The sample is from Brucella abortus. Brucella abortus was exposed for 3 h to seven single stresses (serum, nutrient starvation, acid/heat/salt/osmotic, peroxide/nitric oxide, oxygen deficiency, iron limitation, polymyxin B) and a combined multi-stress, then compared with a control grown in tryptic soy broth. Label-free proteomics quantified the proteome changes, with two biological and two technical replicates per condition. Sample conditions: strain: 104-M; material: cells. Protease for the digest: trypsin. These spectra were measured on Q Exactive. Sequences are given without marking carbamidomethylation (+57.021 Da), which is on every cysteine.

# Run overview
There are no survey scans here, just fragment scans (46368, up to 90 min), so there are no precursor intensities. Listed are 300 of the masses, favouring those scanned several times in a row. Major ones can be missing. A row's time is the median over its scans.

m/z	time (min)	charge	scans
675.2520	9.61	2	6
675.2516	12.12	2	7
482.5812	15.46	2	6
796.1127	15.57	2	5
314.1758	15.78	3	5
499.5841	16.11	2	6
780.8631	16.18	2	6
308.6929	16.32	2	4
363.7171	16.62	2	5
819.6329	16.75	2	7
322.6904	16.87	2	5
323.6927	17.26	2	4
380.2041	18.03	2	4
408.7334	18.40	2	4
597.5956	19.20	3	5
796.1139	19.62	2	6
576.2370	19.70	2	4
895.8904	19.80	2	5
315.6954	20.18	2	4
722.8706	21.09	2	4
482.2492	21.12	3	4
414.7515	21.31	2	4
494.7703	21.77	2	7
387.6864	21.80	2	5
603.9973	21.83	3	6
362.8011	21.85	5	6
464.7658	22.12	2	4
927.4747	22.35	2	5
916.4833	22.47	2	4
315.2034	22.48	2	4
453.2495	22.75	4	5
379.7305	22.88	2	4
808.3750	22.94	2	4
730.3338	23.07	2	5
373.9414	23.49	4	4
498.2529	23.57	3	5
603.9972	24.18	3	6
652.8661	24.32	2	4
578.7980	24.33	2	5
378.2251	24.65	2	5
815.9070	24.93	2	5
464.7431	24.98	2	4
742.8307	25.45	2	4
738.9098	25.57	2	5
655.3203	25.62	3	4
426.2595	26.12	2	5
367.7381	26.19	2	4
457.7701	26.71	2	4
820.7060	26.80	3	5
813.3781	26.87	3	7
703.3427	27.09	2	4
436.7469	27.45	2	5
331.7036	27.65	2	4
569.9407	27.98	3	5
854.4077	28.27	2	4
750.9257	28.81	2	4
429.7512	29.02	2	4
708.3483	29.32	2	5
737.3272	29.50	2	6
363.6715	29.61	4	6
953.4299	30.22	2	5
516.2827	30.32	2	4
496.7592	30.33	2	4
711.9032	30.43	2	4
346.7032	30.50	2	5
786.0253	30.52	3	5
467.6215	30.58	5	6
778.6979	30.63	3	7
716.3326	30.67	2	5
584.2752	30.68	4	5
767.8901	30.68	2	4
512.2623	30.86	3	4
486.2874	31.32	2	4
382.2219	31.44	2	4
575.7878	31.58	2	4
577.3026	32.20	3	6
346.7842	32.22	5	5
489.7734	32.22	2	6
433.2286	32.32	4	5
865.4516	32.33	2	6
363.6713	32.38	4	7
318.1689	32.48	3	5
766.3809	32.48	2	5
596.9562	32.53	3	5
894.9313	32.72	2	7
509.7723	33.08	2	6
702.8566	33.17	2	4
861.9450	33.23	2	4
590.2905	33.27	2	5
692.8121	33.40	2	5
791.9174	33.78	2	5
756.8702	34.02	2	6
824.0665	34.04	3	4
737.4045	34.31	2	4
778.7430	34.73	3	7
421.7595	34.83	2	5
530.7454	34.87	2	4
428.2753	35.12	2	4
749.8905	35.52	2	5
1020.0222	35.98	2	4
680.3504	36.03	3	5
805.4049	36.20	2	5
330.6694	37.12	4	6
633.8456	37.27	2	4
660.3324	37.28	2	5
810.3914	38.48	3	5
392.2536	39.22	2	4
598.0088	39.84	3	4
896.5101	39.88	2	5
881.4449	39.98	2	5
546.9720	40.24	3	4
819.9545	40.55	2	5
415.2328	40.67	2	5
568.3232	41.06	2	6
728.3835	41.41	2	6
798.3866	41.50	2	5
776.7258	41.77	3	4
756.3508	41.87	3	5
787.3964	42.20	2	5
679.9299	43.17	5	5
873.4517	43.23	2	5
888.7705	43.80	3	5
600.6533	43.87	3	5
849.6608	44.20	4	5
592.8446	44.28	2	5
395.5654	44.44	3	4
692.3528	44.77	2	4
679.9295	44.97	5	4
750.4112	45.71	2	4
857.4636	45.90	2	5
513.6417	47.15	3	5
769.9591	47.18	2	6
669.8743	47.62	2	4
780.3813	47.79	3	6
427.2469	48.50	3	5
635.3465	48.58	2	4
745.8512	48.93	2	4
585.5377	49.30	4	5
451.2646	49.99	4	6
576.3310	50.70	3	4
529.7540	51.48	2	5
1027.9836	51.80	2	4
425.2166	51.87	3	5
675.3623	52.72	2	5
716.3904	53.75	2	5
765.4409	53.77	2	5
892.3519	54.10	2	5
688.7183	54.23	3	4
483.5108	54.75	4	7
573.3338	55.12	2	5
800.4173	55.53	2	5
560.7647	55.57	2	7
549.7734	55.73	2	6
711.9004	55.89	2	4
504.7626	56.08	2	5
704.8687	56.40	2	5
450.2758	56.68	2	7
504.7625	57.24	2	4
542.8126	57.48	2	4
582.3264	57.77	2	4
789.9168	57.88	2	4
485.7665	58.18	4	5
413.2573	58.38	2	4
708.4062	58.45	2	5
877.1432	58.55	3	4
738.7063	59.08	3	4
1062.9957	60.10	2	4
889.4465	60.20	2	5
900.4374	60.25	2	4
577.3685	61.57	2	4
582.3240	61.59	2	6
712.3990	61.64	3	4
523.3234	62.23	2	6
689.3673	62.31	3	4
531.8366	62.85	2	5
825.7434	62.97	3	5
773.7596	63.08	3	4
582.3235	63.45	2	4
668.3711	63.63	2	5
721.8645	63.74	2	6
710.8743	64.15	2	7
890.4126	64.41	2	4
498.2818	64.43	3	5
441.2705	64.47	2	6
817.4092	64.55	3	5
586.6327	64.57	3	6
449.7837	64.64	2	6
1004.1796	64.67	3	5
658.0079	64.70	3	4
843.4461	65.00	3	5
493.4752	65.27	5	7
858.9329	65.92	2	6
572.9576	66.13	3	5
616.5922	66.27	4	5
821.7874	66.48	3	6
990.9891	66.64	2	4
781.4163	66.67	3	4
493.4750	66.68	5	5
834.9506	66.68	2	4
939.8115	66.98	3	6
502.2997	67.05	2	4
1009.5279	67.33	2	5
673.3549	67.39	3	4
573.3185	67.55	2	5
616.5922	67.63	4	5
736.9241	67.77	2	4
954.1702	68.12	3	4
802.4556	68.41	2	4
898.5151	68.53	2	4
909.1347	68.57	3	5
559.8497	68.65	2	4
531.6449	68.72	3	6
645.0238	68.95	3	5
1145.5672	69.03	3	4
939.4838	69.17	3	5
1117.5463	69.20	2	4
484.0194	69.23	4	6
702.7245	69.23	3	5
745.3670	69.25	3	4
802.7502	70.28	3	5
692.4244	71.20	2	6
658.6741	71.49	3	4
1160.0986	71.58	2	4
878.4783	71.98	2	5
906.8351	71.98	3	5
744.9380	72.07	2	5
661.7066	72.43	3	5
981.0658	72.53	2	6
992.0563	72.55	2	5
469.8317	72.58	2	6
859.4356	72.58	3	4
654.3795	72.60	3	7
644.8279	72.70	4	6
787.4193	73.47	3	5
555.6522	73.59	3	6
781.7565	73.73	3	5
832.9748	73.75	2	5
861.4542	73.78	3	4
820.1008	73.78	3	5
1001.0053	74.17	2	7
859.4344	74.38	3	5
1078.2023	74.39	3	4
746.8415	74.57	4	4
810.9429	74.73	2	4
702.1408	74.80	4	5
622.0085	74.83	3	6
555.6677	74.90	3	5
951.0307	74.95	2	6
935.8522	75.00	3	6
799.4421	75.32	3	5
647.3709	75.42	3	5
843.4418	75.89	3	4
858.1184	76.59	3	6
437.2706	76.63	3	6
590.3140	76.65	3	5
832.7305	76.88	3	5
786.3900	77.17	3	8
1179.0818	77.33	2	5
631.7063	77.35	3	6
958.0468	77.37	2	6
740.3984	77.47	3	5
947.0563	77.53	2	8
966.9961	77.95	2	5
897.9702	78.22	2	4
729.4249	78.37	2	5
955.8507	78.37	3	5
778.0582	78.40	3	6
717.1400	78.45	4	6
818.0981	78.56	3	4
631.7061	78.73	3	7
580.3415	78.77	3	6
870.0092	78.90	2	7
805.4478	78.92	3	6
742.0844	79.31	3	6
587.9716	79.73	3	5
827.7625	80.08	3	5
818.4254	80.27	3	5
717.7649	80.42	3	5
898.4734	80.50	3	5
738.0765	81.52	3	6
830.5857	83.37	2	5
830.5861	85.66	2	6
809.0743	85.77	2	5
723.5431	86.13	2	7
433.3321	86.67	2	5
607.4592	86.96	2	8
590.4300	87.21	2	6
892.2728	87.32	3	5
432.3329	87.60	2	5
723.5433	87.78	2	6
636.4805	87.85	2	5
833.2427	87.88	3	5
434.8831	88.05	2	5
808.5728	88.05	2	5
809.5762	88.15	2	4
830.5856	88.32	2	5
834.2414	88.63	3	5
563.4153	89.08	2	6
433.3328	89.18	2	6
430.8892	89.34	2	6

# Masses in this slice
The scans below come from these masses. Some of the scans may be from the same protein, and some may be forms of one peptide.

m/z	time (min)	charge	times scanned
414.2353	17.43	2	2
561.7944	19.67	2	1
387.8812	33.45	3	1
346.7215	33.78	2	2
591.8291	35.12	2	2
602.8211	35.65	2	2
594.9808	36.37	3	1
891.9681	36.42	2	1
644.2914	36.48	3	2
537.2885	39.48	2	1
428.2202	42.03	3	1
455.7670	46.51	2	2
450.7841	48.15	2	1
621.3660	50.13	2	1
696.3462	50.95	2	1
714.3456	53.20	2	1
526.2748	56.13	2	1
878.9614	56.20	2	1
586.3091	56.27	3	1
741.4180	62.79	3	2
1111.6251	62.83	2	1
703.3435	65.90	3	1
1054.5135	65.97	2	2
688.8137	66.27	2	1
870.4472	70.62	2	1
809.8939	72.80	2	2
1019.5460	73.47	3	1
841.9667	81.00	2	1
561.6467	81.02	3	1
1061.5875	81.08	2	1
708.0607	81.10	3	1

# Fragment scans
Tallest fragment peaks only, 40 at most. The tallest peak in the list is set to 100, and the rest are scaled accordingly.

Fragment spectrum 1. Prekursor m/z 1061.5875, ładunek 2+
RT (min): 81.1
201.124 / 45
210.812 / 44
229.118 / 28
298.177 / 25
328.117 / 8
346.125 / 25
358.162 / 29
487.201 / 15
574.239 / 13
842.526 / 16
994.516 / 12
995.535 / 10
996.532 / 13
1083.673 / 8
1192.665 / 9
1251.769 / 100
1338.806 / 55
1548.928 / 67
Fragment assignments: a2 (201.124), b2 (229.118), SPI internal (298.177), EES internal (346.125), b3 (358.162), b4 (487.201), b5 (574.239), y8 (842.526), y10 (1083.673), y12 (1251.769), y13 (1338.806), y15 (1548.928)
Rank 1: DIEESPISPAQLGAIIDLIK [90%]
Source protein: Aspartyl/glutamyl-tRNA(Asn/Gln) amidotransferase subunit B (gatB, Q57DK8)

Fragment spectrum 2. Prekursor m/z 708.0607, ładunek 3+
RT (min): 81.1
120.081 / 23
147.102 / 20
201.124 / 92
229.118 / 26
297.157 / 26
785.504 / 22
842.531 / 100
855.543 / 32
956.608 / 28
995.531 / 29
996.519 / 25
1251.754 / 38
Same neutral mass as scan 1, in a different charge state and at about the same time. Recurring here: that scan's b2, y8 and y12.
Fragment assignments: a2 (201.124), b2 (229.118), PAQ internal (297.157), y7 (785.504), y8 (842.531), y12 (1251.754)
Rank 1: DIEESPISPAQLGAIIDLIK [60%]
Source protein: Aspartyl/glutamyl-tRNA(Asn/Gln) amidotransferase subunit B (gatB, Q57DK8), if the peptide is right

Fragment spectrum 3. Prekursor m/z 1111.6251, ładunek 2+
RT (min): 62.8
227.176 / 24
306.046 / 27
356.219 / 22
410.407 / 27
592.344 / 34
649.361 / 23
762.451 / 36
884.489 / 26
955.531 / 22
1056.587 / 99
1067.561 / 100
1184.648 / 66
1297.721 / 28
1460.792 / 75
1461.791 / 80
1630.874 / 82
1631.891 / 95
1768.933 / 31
Fragment assignments: b2 (227.176), b3 (356.219), b5 (592.344), b6 (649.361), b7 (762.451), y15^2+ (884.489), y9 (1056.587), y10 (1184.648), y11 (1297.721), y12 (1460.792), y12 isotope (1461.791), y14 (1630.874), y14 isotope (1631.891)
Rank 1: LLEVHGIYIQPINYPTVPR [99%]
Source protein: 5-aminolevulinate synthase (hemA, Q57F39)

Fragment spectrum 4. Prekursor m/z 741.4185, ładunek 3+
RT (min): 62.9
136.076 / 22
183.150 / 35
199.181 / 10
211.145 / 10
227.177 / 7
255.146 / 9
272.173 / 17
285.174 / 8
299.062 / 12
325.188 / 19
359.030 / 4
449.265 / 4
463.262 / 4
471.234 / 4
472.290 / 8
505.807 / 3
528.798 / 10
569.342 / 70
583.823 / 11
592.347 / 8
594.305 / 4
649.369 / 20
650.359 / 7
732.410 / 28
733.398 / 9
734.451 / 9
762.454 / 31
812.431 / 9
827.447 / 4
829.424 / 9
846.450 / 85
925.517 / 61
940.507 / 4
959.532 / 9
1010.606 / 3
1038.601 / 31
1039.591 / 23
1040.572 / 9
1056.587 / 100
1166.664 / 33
Same neutral mass as scan 3, at another charge and at about the same time. The peaks in common include scan 3's b2, b5, b6, b7 and y9.
Fragment assignments: imm Y (136.076), PI-28 internal (183.150), a2 (199.181), PI internal (211.145), b2 (227.177), y2-17 (255.146), y2 (272.173), y5^2+ (285.174), b6^2+ (325.188), b8^2+ (463.262), HGIY internal (471.234), y4 (472.290), y9^2+ (528.798), y5 (569.342), b5 (592.347), b6 (649.369), y6 (732.410), b7 (762.454), y7-17 (829.424), y7 (846.450), b8 (925.517), y8 (959.532), a9 (1010.606), b9 (1038.601), y9 (1056.587), b10 (1166.664)
Rank 1: LLEVHGIYIQPINYPTVPR [99%]
Source protein: 5-aminolevulinate synthase (hemA, Q57F39)

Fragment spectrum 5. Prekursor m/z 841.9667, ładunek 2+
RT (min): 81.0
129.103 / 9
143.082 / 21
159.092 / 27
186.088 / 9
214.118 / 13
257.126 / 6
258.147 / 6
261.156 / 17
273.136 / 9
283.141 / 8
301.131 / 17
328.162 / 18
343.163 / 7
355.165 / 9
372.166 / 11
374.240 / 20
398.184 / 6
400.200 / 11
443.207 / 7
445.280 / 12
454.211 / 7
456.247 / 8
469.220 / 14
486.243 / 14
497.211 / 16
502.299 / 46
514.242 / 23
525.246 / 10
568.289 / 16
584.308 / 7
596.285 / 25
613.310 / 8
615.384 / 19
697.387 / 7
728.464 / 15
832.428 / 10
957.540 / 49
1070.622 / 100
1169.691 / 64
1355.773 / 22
Fragment assignments: y1-18 (129.103), b2 (143.082), imm W (159.092), AN internal (186.088), b3 (214.118), AAN internal (257.126), y2 (261.156), NW-28 internal (273.136), NW internal (301.131), b4 (328.162), IND internal (343.163), ANW internal (372.166), y3 (374.240), NWV internal (400.200), AANW internal (443.207), y4 (445.280), INDL internal (456.247), b5-17 (497.211), y5 (502.299), b5 (514.242), b6-17 (596.285), b6 (613.310), y6 (615.384), y7 (728.464), y9 (957.540), y10 (1070.622), y11 (1169.691), y12 (1355.773)
Rank 1: AAANWVINDLLGALNK [99%]
Source protein: Aspartyl/glutamyl-tRNA(Asn/Gln) amidotransferase subunit B (gatB, Q57DK8)

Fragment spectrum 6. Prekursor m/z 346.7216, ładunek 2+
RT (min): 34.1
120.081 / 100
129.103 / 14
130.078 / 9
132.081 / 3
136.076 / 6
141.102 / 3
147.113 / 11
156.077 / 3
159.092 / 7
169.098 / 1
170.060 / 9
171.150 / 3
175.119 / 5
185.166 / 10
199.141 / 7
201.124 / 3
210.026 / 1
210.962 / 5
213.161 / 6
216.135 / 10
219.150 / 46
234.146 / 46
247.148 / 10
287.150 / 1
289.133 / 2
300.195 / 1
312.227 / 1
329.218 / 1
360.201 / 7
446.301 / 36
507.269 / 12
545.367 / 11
Fragment assignments: -
Rank 1: no confident match

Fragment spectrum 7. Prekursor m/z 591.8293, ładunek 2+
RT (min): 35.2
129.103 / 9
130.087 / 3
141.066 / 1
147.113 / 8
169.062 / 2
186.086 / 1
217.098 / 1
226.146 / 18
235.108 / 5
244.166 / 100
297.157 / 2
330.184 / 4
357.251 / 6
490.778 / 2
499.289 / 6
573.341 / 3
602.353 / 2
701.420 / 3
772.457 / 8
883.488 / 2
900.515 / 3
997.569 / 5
Fragment assignments: y1-18 (129.103), y1-17 (130.087), y1 (147.113), b2-17 (169.062), b2 (186.086), PQA internal (297.157), y9-17^2+ (490.778), y9^2+ (499.289), y5 (602.353), y6 (701.420), y7 (772.457), y8-17 (883.488), y8 (900.515), y9 (997.569)
Rank 1: ANPQAVNELVK [99%]
Source protein: Aspartyl/glutamyl-tRNA(Asn/Gln) amidotransferase subunit B (gatB, Q57DK8)

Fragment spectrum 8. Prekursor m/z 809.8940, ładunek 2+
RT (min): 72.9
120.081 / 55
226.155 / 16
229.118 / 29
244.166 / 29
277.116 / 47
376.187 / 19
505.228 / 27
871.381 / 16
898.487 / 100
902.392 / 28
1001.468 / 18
Fragment assignments: imm F (120.081), y2-18 (226.155), b2 (229.118), y2 (244.166), FE internal (277.116), b3 (376.187), b4 (505.228), y8 (902.392), y9 (1001.468)
Rank 1: DLFEIVWNEGGDPK [90%]
Source protein: Aspartyl/glutamyl-tRNA(Asn/Gln) amidotransferase subunit B (gatB, Q57DK8)

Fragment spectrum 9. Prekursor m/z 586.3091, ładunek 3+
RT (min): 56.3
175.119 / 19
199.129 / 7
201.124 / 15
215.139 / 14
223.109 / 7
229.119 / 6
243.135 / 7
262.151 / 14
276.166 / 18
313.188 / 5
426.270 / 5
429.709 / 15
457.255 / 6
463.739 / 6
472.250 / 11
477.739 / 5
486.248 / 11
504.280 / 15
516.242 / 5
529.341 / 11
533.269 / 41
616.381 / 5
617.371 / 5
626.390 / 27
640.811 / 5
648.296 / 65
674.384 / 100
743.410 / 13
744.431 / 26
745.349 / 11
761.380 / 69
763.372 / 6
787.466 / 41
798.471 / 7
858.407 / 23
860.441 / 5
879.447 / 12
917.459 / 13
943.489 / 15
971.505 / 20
Fragment assignments: y1 (175.119), y2 (276.166), b3 (313.188), b4 (426.270), y4-17 (516.242), y4 (533.269), y5 (648.296), y6 (761.380), y7 (860.441), b9-18 (879.447), y8 (917.459)
Rank 1: QIAILEDGGVIDQETR [99%]
Source protein: Aspartyl/glutamyl-tRNA(Asn/Gln) amidotransferase subunit B (gatB, Q57DK8)
Likely co-fragmented peptide: RKGDTGENLIGLLESR, charge 3, m/z 586.66; its peaks: y2 (262.151), b4 (457.255), y4 (504.280), y6 (674.384), y7 (787.466), b8 (858.407)

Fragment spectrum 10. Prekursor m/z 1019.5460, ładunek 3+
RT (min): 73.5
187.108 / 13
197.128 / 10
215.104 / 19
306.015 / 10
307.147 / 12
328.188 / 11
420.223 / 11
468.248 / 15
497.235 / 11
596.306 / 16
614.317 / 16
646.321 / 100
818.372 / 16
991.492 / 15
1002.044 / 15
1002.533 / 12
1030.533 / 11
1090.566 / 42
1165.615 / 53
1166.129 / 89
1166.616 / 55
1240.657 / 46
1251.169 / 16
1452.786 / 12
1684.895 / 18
Fragment assignments: a2 (187.108), PV internal (197.128), b2 (215.104), y2 (307.147), b3 (328.188), y3 (420.223), b5-18 (468.248), b7-18 (596.306), b7 (614.317), y5 (646.321), y7 (818.372), y18^2+ (1002.044), y9 (1030.533), y21^2+ (1165.615), y11 (1240.657), y13 (1452.786)
Rank 1: DVLSAAGLPVMPSQTHIVPILVGDPELCK [90%]
Source protein: 5-aminolevulinate synthase (hemA, Q57F39)

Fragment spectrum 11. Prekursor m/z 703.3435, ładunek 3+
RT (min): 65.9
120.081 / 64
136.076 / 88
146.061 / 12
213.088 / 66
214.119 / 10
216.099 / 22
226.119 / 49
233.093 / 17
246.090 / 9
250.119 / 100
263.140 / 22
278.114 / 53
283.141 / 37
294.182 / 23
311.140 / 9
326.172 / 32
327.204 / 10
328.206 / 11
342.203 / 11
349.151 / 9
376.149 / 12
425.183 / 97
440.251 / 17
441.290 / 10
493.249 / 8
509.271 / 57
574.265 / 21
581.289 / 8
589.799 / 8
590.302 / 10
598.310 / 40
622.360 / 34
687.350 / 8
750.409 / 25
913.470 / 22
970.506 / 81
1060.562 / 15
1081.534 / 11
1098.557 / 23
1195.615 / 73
Fragment assignments: imm F (120.081), imm Y (136.076), PD internal (213.088), SQ internal (216.099), PQ internal (226.119), a2 (250.119), b2 (278.114), PQG internal (283.141), y2 (294.182), YF internal (311.140), PDL internal (326.172), QGY internal (349.151), YPD internal (376.149), b3 (425.183), y4 (509.271), PQGYQ internal (574.265), y10-17^2+ (589.799), y10-17^2+ isotope (590.302), y10^2+ (598.310), y5 (622.360), PQGYQI internal (687.350), y6 (750.409), y7 (913.470), y8 (970.506), y9-17 (1081.534), y9 (1098.557), y10 (1195.615)
Rank 1: NYFYPDLPQGYQISQFK [99%]
Source protein: Aspartyl/glutamyl-tRNA(Asn/Gln) amidotransferase subunit B (gatB, Q57DK8)

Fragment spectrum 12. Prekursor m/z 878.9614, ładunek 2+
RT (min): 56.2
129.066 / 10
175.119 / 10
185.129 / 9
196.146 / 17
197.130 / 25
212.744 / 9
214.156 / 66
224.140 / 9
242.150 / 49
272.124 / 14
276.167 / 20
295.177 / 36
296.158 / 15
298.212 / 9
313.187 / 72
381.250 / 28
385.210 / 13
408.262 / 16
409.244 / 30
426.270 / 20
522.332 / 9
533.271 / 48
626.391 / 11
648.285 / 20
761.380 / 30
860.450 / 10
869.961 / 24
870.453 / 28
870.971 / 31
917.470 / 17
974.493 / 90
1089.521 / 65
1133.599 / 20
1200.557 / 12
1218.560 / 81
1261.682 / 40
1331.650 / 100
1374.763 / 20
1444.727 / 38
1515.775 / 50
The same neutral mass as scan 9, in a different charge state and at about the same time. Recurring here: that scan's b3, b4, y1, y2, y4, y6, y7 and y8.
Fragment assignments: y1 (175.119), IA internal (185.129), a2 (214.156), b2-18 (224.140), b2 (242.150), y2 (276.167), b3-18 (295.177), b3-17 (296.158), IAI internal (298.212), b3 (313.187), GVID internal (385.210), b4-18 (408.262), b4-17 (409.244), b4 (426.270), b5-17 (522.332), y4 (533.271), y6 (761.380), y7 (860.450), precursor-18^2+ (869.961), precursor-17^2+ (870.453), y8 (917.470), y9 (974.493), y10 (1089.521), y11-18 (1200.557), y11 (1218.560), y12 (1331.650), y13 (1444.727), y14 (1515.775)
Rank 1: QIAILEDGGVIDQETR [99%]
Source protein: Aspartyl/glutamyl-tRNA(Asn/Gln) amidotransferase subunit B (gatB, Q57DK8)

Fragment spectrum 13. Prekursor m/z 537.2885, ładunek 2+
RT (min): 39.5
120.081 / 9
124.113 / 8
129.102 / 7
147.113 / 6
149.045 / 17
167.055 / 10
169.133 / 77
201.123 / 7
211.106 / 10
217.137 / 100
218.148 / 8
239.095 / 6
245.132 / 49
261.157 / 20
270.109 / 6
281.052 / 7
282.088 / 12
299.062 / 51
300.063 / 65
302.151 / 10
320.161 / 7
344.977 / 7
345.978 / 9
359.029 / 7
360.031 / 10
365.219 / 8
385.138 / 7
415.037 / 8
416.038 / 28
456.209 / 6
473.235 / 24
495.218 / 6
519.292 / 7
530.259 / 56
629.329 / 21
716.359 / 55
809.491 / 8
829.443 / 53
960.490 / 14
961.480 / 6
Fragment assignments: y1-18 (129.102), y1 (147.113), IS internal (201.123), a2 (217.137), b2 (245.132), y2 (261.157), GPD internal (270.109), y4-17 (456.209), y4 (473.235), y5 (530.259), y6 (629.329), y7 (716.359), y8 (829.443), y9 (960.490)
Rank 1: IMISVGPDNK [99%]
Source protein: Aspartyl/glutamyl-tRNA(Asn/Gln) amidotransferase subunit B (gatB, Q57DK8)

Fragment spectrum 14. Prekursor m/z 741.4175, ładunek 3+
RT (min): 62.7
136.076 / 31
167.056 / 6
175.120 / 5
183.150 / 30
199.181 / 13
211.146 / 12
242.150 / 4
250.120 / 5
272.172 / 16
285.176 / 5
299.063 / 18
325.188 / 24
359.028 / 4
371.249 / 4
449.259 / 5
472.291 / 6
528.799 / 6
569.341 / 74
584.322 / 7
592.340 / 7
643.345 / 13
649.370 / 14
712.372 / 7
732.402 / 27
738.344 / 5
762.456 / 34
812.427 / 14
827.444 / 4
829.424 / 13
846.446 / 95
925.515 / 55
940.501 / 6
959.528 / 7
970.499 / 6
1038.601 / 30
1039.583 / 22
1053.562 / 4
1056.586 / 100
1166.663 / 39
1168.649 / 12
Same precursor as scan 4 and at about the same time. Recurring here: that scan's y4, y5, y5^2+, y6, y7, y8, y9 and y9^2+.
Fragment assignments: imm Y (136.076), y1 (175.120), PI-28 internal (183.150), a2 (199.181), PI internal (211.146), IQ internal (242.150), y2 (272.172), y5^2+ (285.176), b6^2+ (325.188), y4 (472.291), y9^2+ (528.799), y5 (569.341), y10-17^2+ (584.322), b5 (592.340), b6 (649.370), y6 (732.402), b7 (762.456), b14^2+ (827.444), y7-17 (829.424), y7 (846.446), b8 (925.515), y8 (959.528), b9 (1038.601), y9 (1056.586), b10 (1166.663)
Rank 1: LLEVHGIYIQPINYPTVPR [99%]
Source protein: 5-aminolevulinate synthase (hemA, Q57F39)

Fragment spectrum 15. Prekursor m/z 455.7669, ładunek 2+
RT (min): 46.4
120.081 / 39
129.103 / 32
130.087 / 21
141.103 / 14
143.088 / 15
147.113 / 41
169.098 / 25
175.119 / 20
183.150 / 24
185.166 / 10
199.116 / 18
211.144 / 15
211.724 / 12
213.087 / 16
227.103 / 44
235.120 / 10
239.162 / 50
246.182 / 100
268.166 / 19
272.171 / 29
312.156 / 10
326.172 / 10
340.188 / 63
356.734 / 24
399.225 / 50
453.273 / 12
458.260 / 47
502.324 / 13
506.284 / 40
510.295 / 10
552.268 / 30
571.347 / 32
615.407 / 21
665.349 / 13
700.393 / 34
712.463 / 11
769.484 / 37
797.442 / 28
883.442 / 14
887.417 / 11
Fragment assignments: y1-18 (129.103), y1-17 (130.087), y1 (147.113), a2 (183.150), b2 (211.144), PD internal (213.087), PE internal (227.103), y2 (246.182), PDV internal (312.156), LPD internal (326.172), b3 (340.188), y7^2+ (399.225), b4 (453.273), y4 (458.260), PELPD internal (552.268), y5 (571.347), b6 (665.349), y6 (700.393), y7 (797.442)
Rank 1: LPELPDVK [99%]
Source protein: Aspartyl/glutamyl-tRNA(Asn/Gln) amidotransferase subunit B (gatB, Q57DK8)

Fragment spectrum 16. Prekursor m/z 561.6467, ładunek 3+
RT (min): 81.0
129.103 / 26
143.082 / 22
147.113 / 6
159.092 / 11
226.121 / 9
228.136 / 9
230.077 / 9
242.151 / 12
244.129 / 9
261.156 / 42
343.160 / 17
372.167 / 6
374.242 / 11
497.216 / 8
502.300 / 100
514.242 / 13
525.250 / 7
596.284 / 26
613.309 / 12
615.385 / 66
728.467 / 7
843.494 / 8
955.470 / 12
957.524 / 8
The same neutral mass as scan 5, in a different charge state and at about the same time. Shared peaks include that scan's b2, b5, b6, y2, y3, y5, y6 and y7.
Fragment assignments: y1-18 (129.103), b2 (143.082), y1 (147.113), imm W (159.092), IN internal (228.136), ND internal (230.077), LGA internal (242.151), y2-17 (244.129), y2 (261.156), IND internal (343.160), ANW internal (372.167), y3 (374.242), b5-17 (497.216), y5 (502.300), b5 (514.242), b6-17 (596.284), b6 (613.309), y6 (615.385), y7 (728.467), y8 (843.494), b9 (955.470)
Rank 1: AAANWVINDLLGALNK [99%]
Source protein: Aspartyl/glutamyl-tRNA(Asn/Gln) amidotransferase subunit B (gatB, Q57DK8)

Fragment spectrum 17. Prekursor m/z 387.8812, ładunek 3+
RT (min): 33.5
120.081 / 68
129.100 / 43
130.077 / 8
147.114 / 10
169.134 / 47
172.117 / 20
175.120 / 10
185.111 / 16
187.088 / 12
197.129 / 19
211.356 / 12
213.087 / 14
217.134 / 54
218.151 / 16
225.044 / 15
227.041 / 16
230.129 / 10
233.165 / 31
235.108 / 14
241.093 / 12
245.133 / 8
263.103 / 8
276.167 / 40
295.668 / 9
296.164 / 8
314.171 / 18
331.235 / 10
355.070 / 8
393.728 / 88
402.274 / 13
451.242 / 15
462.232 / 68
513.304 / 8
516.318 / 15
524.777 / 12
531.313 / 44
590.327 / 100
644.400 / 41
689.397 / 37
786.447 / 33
Fragment assignments: imm F (120.081), PV-28 internal (169.134), y1 (175.120), PV internal (197.129), DP internal (213.087), a2 (233.165), FD-28 internal (235.108), FD internal (263.103), y2 (276.167), y5^2+ (295.668), y7^2+ (393.728), y8^2+ (451.242), y4 (462.232), y9^2+ (524.777), y5 (590.327), y6 (689.397), y7 (786.447)
Rank 1: LFDPVKGETR [99%]
Source protein: Aspartyl/glutamyl-tRNA(Asn/Gln) amidotransferase subunit B (gatB, Q57DK8)
Likely co-fragmented peptide: MLEALAK, charge 2, m/z 388.22; its peaks: y1 (147.114), y2 (218.151), b2 (245.133), y3 (331.235), y4 (402.274), y5 (531.313), y6 (644.400)

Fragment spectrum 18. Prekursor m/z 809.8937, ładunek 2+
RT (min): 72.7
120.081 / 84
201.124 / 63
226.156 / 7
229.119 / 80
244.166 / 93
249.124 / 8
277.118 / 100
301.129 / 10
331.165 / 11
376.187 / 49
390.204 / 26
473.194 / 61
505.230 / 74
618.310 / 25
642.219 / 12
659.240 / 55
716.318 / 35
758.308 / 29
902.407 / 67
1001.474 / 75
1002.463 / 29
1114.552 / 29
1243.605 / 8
Same precursor as scan 8 and at about the same time. Recurring here: scan 8's b2, b3, b4, y2, y8 and y9.
Fragment assignments: imm F (120.081), a2 (201.124), y2-18 (226.156), b2 (229.119), y2 (244.166), FE-28 internal (249.124), FE internal (277.118), WN internal (301.129), b3 (376.187), LFE internal (390.204), b4 (505.230), b5 (618.310), y7 (716.318), y8 (902.407), y9 (1001.474), y10 (1114.552), y11 (1243.605)
Rank 1: DLFEIVWNEGGDPK [99%]
Source protein: Aspartyl/glutamyl-tRNA(Asn/Gln) amidotransferase subunit B (gatB, Q57DK8)

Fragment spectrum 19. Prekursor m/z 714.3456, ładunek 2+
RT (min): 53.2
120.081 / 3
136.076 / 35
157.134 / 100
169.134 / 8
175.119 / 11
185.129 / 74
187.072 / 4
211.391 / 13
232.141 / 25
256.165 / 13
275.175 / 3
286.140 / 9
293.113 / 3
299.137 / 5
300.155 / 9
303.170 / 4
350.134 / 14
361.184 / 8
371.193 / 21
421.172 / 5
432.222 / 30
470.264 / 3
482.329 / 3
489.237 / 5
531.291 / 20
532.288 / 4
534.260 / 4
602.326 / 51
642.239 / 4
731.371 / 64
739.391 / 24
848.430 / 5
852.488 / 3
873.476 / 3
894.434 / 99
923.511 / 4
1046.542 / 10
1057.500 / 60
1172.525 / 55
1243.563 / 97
Fragment assignments: imm Y (136.076), a2 (157.134), y1 (175.119), b2 (185.129), AD internal (187.072), y2 (232.141), b3 (256.165), YE internal (293.113), IAD internal (300.155), ADY internal (350.134), y3 (361.184), b4 (371.193), y4 (432.222), y5 (531.291), b5 (534.260), y6 (602.326), y7 (731.371), y8 (894.434), y9 (1057.500), y10 (1172.525), y11 (1243.563)
Rank 1: AIADYYEAVAEGR [99%]
Source protein: Aspartyl/glutamyl-tRNA(Asn/Gln) amidotransferase subunit B (gatB, Q57DK8)

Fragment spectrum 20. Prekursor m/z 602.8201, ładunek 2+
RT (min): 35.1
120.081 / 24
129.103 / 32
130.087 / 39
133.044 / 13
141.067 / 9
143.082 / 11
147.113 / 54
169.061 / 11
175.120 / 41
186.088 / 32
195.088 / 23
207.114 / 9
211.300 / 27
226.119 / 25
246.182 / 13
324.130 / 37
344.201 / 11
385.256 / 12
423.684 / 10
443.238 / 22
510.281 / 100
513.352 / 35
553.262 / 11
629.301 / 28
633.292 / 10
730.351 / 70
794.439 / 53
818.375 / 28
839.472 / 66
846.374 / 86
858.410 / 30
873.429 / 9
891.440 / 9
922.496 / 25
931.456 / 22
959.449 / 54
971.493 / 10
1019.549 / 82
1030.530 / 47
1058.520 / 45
Compared with scan 7, the neutral mass is about 21.98 Da heavier. The peaks in common include that scan's b2 and y1. Moved by the same mass: scan 7's y7 to 794.439, y8 to 922.496, y9 to 1019.549.
Fragment assignments: y1-18 (129.103), y1-17 (130.087), y1 (147.113), b2-17 (169.061), b2 (186.088), PQ internal (226.119), y2 (246.182), y4 (510.281), y7 (794.439), a8 (818.375), b8 (846.374), y8 (922.496), a9 (931.456), b9 (959.449), y9 (1019.549), a10 (1030.530), b10 (1058.520)
Rank 1: ANPQAVNELVK plus a sodium ion in place of a proton (+21.982 Da), site not determined [90%]
Source protein: Aspartyl/glutamyl-tRNA(Asn/Gln) amidotransferase subunit B (gatB, Q57DK8)

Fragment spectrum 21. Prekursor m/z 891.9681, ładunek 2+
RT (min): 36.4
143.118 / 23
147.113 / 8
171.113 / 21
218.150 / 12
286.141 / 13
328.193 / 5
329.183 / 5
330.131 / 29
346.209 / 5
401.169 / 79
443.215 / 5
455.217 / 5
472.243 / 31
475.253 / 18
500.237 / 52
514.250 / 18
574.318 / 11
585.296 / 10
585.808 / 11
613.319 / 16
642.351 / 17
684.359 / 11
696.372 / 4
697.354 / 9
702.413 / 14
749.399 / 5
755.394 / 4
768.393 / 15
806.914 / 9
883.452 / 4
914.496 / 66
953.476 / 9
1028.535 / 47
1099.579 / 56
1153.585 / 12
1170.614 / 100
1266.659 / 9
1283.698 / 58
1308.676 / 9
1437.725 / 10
Fragment assignments: a2 (143.118), y1 (147.113), b2 (171.113), y2 (218.150), b3 (286.141), y3-17 (329.183), VDD internal (330.131), y3 (346.209), b4 (401.169), DDVI internal (443.215), a5 (472.243), y4 (475.253), b5 (500.237), y5 (574.318), y11^2+ (585.808), b6 (613.319), y12^2+ (642.351), b7 (684.359), PDKVEQ internal (697.354), y6 (702.413), y14^2+ (749.399), b8 (755.394), y15^2+ (806.914), precursor-17^2+ (883.452), y8 (914.496), y9 (1028.535), y10 (1099.579), y11-17 (1153.585), y11 (1170.614), y12-17 (1266.659), y12 (1283.698), b13 (1308.676), b14 (1437.725)
Rank 1: AVDDVIAANPDKVEQAK [99%]
Source protein: Aspartyl/glutamyl-tRNA(Asn/Gln) amidotransferase subunit B (gatB, Q57DK8)

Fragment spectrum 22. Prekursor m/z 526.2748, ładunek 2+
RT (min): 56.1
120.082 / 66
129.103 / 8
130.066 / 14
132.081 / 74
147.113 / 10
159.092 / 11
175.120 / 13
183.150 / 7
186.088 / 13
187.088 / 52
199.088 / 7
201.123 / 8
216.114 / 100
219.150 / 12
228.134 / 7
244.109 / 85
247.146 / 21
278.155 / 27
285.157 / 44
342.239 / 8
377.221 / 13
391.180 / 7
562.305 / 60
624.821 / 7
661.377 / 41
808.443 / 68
Fragment assignments: imm F (120.082), y1-18 (129.103), y1 (147.113), imm W (159.092), GQ internal (186.088), a2 (216.114), FV-28 internal (219.150), QV internal (228.134), b2 (244.109), FV internal (247.146), y2 (278.155), VGQ internal (285.157), y3 (377.221), b3 (391.180), y5 (562.305), y6 (661.377), y7 (808.443)
Rank 1: GWFVGQVMK [99%]
Source protein: Aspartyl/glutamyl-tRNA(Asn/Gln) amidotransferase subunit B (gatB, Q57DK8)

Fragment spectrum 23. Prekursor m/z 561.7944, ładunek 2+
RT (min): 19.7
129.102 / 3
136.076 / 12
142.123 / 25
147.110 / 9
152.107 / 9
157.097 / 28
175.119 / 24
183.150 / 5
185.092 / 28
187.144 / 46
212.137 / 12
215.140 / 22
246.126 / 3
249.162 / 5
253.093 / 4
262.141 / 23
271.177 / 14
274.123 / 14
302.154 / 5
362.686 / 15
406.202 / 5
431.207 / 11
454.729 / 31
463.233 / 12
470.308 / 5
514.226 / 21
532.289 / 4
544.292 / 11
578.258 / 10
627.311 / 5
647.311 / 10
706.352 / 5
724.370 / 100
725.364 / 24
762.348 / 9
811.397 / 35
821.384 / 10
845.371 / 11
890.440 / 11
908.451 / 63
Fragment assignments: y1-18 (129.102), PS-28 internal (157.097), PS internal (185.092), a2 (187.144), b2 (215.140), HD internal (253.093), y2 (262.141), y6^2+ (362.686), y7^2+ (406.202), y8^2+ (454.729), PLHD internal (463.233), y4 (514.226), PSPLH internal (532.289), PLHDD internal (578.258), y5 (627.311), y6-18 (706.352), y6 (724.370), y7 (811.397), y8-18 (890.440), y8 (908.451)
Rank 1: ITPSPLHDDK [99%]
Source protein: 5-aminolevulinate synthase (hemA, Q57F39)

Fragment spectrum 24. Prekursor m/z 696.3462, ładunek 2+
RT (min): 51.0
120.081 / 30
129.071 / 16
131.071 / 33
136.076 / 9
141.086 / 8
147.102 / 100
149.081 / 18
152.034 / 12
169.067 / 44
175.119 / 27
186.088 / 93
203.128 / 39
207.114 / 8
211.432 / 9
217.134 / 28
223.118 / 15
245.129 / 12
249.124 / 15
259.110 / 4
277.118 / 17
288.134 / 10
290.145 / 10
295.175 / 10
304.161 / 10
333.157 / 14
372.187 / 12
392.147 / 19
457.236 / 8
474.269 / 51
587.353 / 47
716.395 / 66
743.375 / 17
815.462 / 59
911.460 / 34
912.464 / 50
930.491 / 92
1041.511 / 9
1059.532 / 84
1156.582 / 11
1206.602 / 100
Fragment assignments: imm F (120.081), y1 (175.119), b2 (186.088), FE-28 internal (249.124), FE-18 internal (259.110), FE internal (277.118), y2 (304.161), b3 (333.157), FED internal (392.147), y4-17 (457.236), y4 (474.269), y5 (587.353), y6 (716.395), y7 (815.462), y8 (930.491), y9 (1059.532), y10 (1206.602)
Rank 1: GQFEDVEIGIER [99%]
Source protein: Aspartyl/glutamyl-tRNA(Asn/Gln) amidotransferase subunit B (gatB, Q57DK8)

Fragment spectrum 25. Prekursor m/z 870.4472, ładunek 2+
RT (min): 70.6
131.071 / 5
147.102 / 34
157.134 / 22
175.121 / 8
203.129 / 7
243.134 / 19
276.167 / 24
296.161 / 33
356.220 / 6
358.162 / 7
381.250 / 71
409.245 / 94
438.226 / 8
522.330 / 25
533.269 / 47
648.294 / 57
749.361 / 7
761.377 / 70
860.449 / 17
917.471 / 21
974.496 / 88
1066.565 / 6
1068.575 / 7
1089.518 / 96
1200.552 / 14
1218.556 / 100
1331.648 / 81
Against scan 9, this peptide measures about 17.03 Da lighter. Shared peaks include scan 9's y1, y2, y4, y5, y6, y7 and y8. Moved by the same mass: scan 9's b3 to 296.161, b4 to 409.245.
Fragment assignments: y1 (175.121), LE internal (243.134), y2 (276.167), b3 (296.161), ILE internal (356.220), LED internal (358.162), a4 (381.250), b4 (409.245), b5 (522.330), y4 (533.269), y5 (648.294), y6 (761.377), y7 (860.449), y8 (917.471), y9 (974.496), y10 (1089.518), y11-18 (1200.552), y11 (1218.556), y12 (1331.648)
Rank 1: (pyro)-QIAILEDGGVIDQETR [99%]
Source protein: Aspartyl/glutamyl-tRNA(Asn/Gln) amidotransferase subunit B (gatB, Q57DK8)

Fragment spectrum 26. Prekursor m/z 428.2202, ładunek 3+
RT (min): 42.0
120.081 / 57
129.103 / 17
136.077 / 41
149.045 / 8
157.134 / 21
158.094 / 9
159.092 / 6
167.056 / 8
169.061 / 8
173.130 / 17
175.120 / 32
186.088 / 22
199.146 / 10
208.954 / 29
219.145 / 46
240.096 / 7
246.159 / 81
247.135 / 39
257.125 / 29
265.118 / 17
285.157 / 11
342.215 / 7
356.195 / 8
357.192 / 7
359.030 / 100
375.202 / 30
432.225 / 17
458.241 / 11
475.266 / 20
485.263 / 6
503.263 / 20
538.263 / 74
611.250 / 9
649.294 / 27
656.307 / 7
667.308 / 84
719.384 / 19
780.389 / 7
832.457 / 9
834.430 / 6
Fragment assignments: imm F (120.081), imm Y (136.077), y1-17 (158.094), y1 (175.120), GQ internal (186.088), y2 (246.159), GQA internal (257.125), VGQ internal (285.157), VGQA internal (356.195), y3-18 (357.192), y3 (375.202), b4 (432.225), a5 (475.266), b5 (503.263), y4 (538.263), y5-18 (649.294), y5 (667.308), y6 (780.389)
Rank 1: FVGQAIEYEAR [99%]
Source protein: Aspartyl/glutamyl-tRNA(Asn/Gln) amidotransferase subunit B (gatB, Q57DK8)

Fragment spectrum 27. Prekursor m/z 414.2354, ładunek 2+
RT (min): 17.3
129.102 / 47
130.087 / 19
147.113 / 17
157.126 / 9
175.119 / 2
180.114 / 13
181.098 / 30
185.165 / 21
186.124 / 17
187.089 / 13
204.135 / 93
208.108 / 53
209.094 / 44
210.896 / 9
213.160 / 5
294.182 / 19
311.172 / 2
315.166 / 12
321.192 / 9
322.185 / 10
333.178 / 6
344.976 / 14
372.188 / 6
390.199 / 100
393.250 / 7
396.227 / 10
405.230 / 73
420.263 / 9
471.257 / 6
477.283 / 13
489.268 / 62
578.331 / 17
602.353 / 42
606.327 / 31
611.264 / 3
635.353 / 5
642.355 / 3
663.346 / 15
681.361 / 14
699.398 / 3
Fragment assignments: y1-18 (129.102), y1-17 (130.087), y1 (147.113), IV-28 internal (185.165), y2-18 (186.124), y4-17^2+ (187.089), y2 (204.135), b2-18 (208.108), b2-17 (209.094), IV internal (213.160), y3-18 (315.166), b3-18 (321.192), y3 (333.178), y4-18 (372.188), y4 (390.199), precursor-18^2+ (405.230), b4-18 (420.263), y5-18 (471.257), b5-18 (477.283), y5 (489.268), y6 (602.353), b6-18 (606.327), b7-18 (663.346), b7 (681.361)
Rank 1: QPIVGEGK [99%]
Source protein: Aspartyl/glutamyl-tRNA(Asn/Gln) amidotransferase subunit B (gatB, Q57DK8)

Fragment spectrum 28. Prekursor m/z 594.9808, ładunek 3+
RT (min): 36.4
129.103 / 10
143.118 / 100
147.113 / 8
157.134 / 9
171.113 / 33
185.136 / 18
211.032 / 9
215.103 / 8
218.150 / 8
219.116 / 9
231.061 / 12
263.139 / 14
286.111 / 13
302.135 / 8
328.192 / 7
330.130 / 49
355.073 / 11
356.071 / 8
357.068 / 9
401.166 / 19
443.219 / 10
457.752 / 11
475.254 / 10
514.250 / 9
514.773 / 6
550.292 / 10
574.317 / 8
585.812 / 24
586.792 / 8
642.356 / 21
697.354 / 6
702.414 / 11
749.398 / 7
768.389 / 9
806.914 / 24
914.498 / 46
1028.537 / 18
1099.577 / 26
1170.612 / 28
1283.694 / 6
Same neutral mass as scan 21, in a different charge state and at about the same time. Shared peaks include that scan's y9, y10, y11, y11^2+, y12, y12^2+, y14^2+ and y15^2+.
Fragment assignments: y1-18 (129.103), a2 (143.118), y1 (147.113), b2 (171.113), VD internal (215.103), y2 (218.150), DD internal (231.061), VDD internal (330.130), b4 (401.166), y8^2+ (457.752), y4 (475.254), y9^2+ (514.773), y10^2+ (550.292), y5 (574.317), y11^2+ (585.812), y12^2+ (642.356), PDKVEQ internal (697.354), y6 (702.414), y14^2+ (749.398), y15^2+ (806.914), y8 (914.498), y9 (1028.537), y10 (1099.577), y11 (1170.612), y12 (1283.694)
Rank 1: AVDDVIAANPDKVEQAK [99%]
Source protein: Aspartyl/glutamyl-tRNA(Asn/Gln) amidotransferase subunit B (gatB, Q57DK8)

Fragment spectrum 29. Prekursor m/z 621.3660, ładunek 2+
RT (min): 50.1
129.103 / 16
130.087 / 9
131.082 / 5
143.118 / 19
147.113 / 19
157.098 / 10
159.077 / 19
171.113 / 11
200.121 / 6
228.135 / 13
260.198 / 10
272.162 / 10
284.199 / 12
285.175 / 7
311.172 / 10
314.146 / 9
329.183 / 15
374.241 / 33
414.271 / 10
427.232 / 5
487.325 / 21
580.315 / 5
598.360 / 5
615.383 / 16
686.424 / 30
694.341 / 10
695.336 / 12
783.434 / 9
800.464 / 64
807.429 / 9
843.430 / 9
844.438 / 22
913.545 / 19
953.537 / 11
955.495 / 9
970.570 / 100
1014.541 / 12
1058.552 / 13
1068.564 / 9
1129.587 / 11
Fragment assignments: y1-18 (129.103), y1-17 (130.087), a2 (131.082), GI-28 internal (143.118), y1 (147.113), b2 (159.077), GI internal (171.113), LN internal (228.135), y2 (260.198), b3 (272.162), IGL internal (284.199), b4-18 (311.172), NAQ internal (314.146), b4 (329.183), y3 (374.241), LNAQ internal (427.232), y4 (487.325), y5-17 (598.360), y5 (615.383), y6 (686.424), y7-17 (783.434), y7 (800.464), y8 (913.545), y9-17 (953.537), y9 (970.570)
Rank 1: TGIGLNAQINLK [99%]
Source protein: Aspartyl/glutamyl-tRNA(Asn/Gln) amidotransferase subunit B (gatB, Q57DK8)

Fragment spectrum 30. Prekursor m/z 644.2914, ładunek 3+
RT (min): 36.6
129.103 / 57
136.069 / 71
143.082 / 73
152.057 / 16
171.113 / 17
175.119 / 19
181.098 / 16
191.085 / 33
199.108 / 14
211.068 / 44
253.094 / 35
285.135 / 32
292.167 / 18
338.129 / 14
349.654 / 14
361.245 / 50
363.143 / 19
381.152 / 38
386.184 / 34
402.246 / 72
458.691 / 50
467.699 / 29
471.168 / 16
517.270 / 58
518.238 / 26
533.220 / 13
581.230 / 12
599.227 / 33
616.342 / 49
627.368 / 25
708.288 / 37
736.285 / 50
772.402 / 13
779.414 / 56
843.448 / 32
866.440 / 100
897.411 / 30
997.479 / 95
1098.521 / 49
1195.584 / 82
Fragment assignments: PT-28 internal (171.113), y1 (175.119), PT-18 internal (181.098), a2 (191.085), PT internal (199.108), HD internal (253.094), b3-18 (338.129), HDQ internal (381.152), y3 (402.246), b8-18^2+ (458.691), b8^2+ (467.699), b4 (471.168), y4 (517.270), b9^2+ (533.220), b5 (599.227), y5 (616.342), a6 (708.288), b6 (736.285), y6 (779.414), y7 (866.440), y8 (997.479), y9 (1098.521), y10 (1195.584)
Rank 1: SMHDQHPTMSYVDLNR [99%]
Source protein: Aspartyl/glutamyl-tRNA(Asn/Gln) amidotransferase subunit B (gatB, Q57DK8)

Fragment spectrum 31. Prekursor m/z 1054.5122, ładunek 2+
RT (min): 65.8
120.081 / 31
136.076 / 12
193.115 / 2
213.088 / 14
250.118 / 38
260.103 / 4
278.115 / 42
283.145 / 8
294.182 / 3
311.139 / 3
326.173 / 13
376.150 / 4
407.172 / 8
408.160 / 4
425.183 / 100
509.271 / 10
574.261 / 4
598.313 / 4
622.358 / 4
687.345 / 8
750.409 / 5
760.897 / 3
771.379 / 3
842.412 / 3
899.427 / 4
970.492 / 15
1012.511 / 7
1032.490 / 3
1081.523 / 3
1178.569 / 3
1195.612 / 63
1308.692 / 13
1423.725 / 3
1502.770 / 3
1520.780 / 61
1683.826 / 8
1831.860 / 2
Same neutral mass as scan 11, in a different charge state and at about the same time. Shared peaks include that scan's b3, y2, y4, y5, y6, y8, y10 and y10^2+.
Fragment assignments: imm F (120.081), imm Y (136.076), PD internal (213.088), a2 (250.118), b2-18 (260.103), b2 (278.115), YF-28 internal (283.145), y2 (294.182), YF internal (311.139), PDL internal (326.173), YPD internal (376.150), b3-18 (407.172), b3-17 (408.160), b3 (425.183), y4 (509.271), PQGYQ internal (574.261), y10^2+ (598.313), y5 (622.358), PQGYQI internal (687.345), y6 (750.409), y13^2+ (760.897), y14^2+ (842.412), y8 (970.492), y9-17 (1081.523), y10-17 (1178.569), y10 (1195.612), y11 (1308.692), y12 (1423.725), y13-18 (1502.770), y13 (1520.780), y14 (1683.826)
Rank 1: NYFYPDLPQGYQISQFK [99%]
Source protein: Aspartyl/glutamyl-tRNA(Asn/Gln) amidotransferase subunit B (gatB, Q57DK8)

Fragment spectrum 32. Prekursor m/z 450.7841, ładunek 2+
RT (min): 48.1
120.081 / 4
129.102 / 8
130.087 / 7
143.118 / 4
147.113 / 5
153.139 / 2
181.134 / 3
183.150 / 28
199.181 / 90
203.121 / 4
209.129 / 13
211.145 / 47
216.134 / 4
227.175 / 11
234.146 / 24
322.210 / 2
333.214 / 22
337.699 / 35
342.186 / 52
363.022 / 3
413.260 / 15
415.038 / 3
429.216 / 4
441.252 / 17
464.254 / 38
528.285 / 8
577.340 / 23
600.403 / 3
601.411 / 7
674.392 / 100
Fragment assignments: y1-18 (129.102), y1-17 (130.087), y1 (147.113), IP-28 internal (183.150), a2 (199.181), IP internal (211.145), y2-18 (216.134), b2 (227.175), y2 (234.146), y3 (333.214), y6^2+ (337.699), PLM internal (342.186), PLMV internal (441.252), y4 (464.254), PLMVS internal (528.285), y5 (577.340), y6 (674.392)
Rank 1: IIPLMVSK [99%]
Source protein: 5-aminolevulinate synthase (hemA, Q57F39)

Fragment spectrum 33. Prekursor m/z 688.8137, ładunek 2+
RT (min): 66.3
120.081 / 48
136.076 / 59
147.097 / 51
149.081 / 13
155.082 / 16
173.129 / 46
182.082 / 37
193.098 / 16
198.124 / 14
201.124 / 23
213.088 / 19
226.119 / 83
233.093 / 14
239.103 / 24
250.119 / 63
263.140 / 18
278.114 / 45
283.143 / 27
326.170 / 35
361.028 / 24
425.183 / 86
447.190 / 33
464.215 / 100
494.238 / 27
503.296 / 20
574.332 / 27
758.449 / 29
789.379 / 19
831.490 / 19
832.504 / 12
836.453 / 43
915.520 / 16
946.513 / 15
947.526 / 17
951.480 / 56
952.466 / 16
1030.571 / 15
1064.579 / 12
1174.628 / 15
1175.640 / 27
Compared with scan 11, the neutral mass is about 731.40 Da lighter. The peaks in common include that scan's b2 and b3. Shifted by that mass: that scan's y8 to 239.103 (y2 here), y10 to 464.215 (y4 here).
Fragment assignments: imm F (120.081), imm Y (136.076), y1 (182.082), PQ-28 internal (198.124), PD internal (213.088), PQ internal (226.119), y2 (239.103), a2 (250.119), b2 (278.114), PQG internal (283.143), PDL internal (326.170), b3 (425.183), y4-17 (447.190), y4 (464.215), y7 (789.379)
Rank 1: NYFYPDLPQGY [99%]
Source protein: Aspartyl/glutamyl-tRNA(Asn/Gln) amidotransferase subunit B (gatB, Q57DK8)

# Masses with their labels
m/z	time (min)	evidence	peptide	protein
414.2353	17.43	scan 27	QPIVGEGK	gatB
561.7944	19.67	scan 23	ITPSPLHDDK	hemA
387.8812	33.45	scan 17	LFDPVKGETR	gatB
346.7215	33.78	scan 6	no label	-
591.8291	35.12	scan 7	ANPQAVNELVK	gatB
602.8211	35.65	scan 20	ANPQAVNELVK, carrying a sodium ion in place of a proton (+21.982 Da) at an undetermined site	gatB
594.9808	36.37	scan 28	AVDDVIAANPDKVEQAK	gatB
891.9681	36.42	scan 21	AVDDVIAANPDKVEQAK	gatB
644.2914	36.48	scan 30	SMHDQHPTMSYVDLNR	gatB
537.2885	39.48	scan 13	IMISVGPDNK	gatB
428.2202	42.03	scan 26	FVGQAIEYEAR	gatB
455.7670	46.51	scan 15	LPELPDVK	gatB
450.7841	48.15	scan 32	IIPLMVSK	hemA
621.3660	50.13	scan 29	TGIGLNAQINLK	gatB
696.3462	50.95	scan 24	GQFEDVEIGIER	gatB
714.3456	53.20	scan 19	AIADYYEAVAEGR	gatB
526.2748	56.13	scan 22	GWFVGQVMK	gatB
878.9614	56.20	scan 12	QIAILEDGGVIDQETR	gatB
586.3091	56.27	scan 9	QIAILEDGGVIDQETR	gatB
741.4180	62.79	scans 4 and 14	LLEVHGIYIQPINYPTVPR	hemA
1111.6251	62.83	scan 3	LLEVHGIYIQPINYPTVPR	hemA
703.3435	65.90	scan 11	NYFYPDLPQGYQISQFK	gatB
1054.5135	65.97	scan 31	NYFYPDLPQGYQISQFK	gatB
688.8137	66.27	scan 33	NYFYPDLPQGY	gatB
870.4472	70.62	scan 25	(pyro)-QIAILEDGGVIDQETR	gatB
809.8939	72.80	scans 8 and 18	DLFEIVWNEGGDPK	gatB
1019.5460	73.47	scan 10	DVLSAAGLPVMPSQTHIVPILVGDPELCK	hemA
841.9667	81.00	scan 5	AAANWVINDLLGALNK	gatB
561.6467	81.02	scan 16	AAANWVINDLLGALNK	gatB
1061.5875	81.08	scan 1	DIEESPISPAQLGAIIDLIK	gatB
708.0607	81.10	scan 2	DIEESPISPAQLGAIIDLIK (uncertain)	gatB, if the peptide is right

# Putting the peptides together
- Scans 1, 5, 7, 8, 9, 11, 12, 13, 15, 16, 17, 18, 19, 20, 21, 22, 24, 25, 26, 27, 28, 29, 30, 31 and 33: 18 peptides of Aspartyl/glutamyl-tRNA(Asn/Gln) amidotransferase subunit B (gatB, Q57DK8). These scans cover residues 81-92, 99-145, 155-170, 245-255, 257-282, 318-325, 348-360, 364-379, 383-402, 413-426, 446-462, 469-477 and 483-493 of its 500 residues. Scan 2 may belong here too.
- Scans 3, 4, 10, 14, 23 and 32: 4 peptides of 5-aminolevulinate synthase (hemA, Q57F39). These scans cover residues 313-341, 347-365, 372-381 and 415-422 of its 425 residues.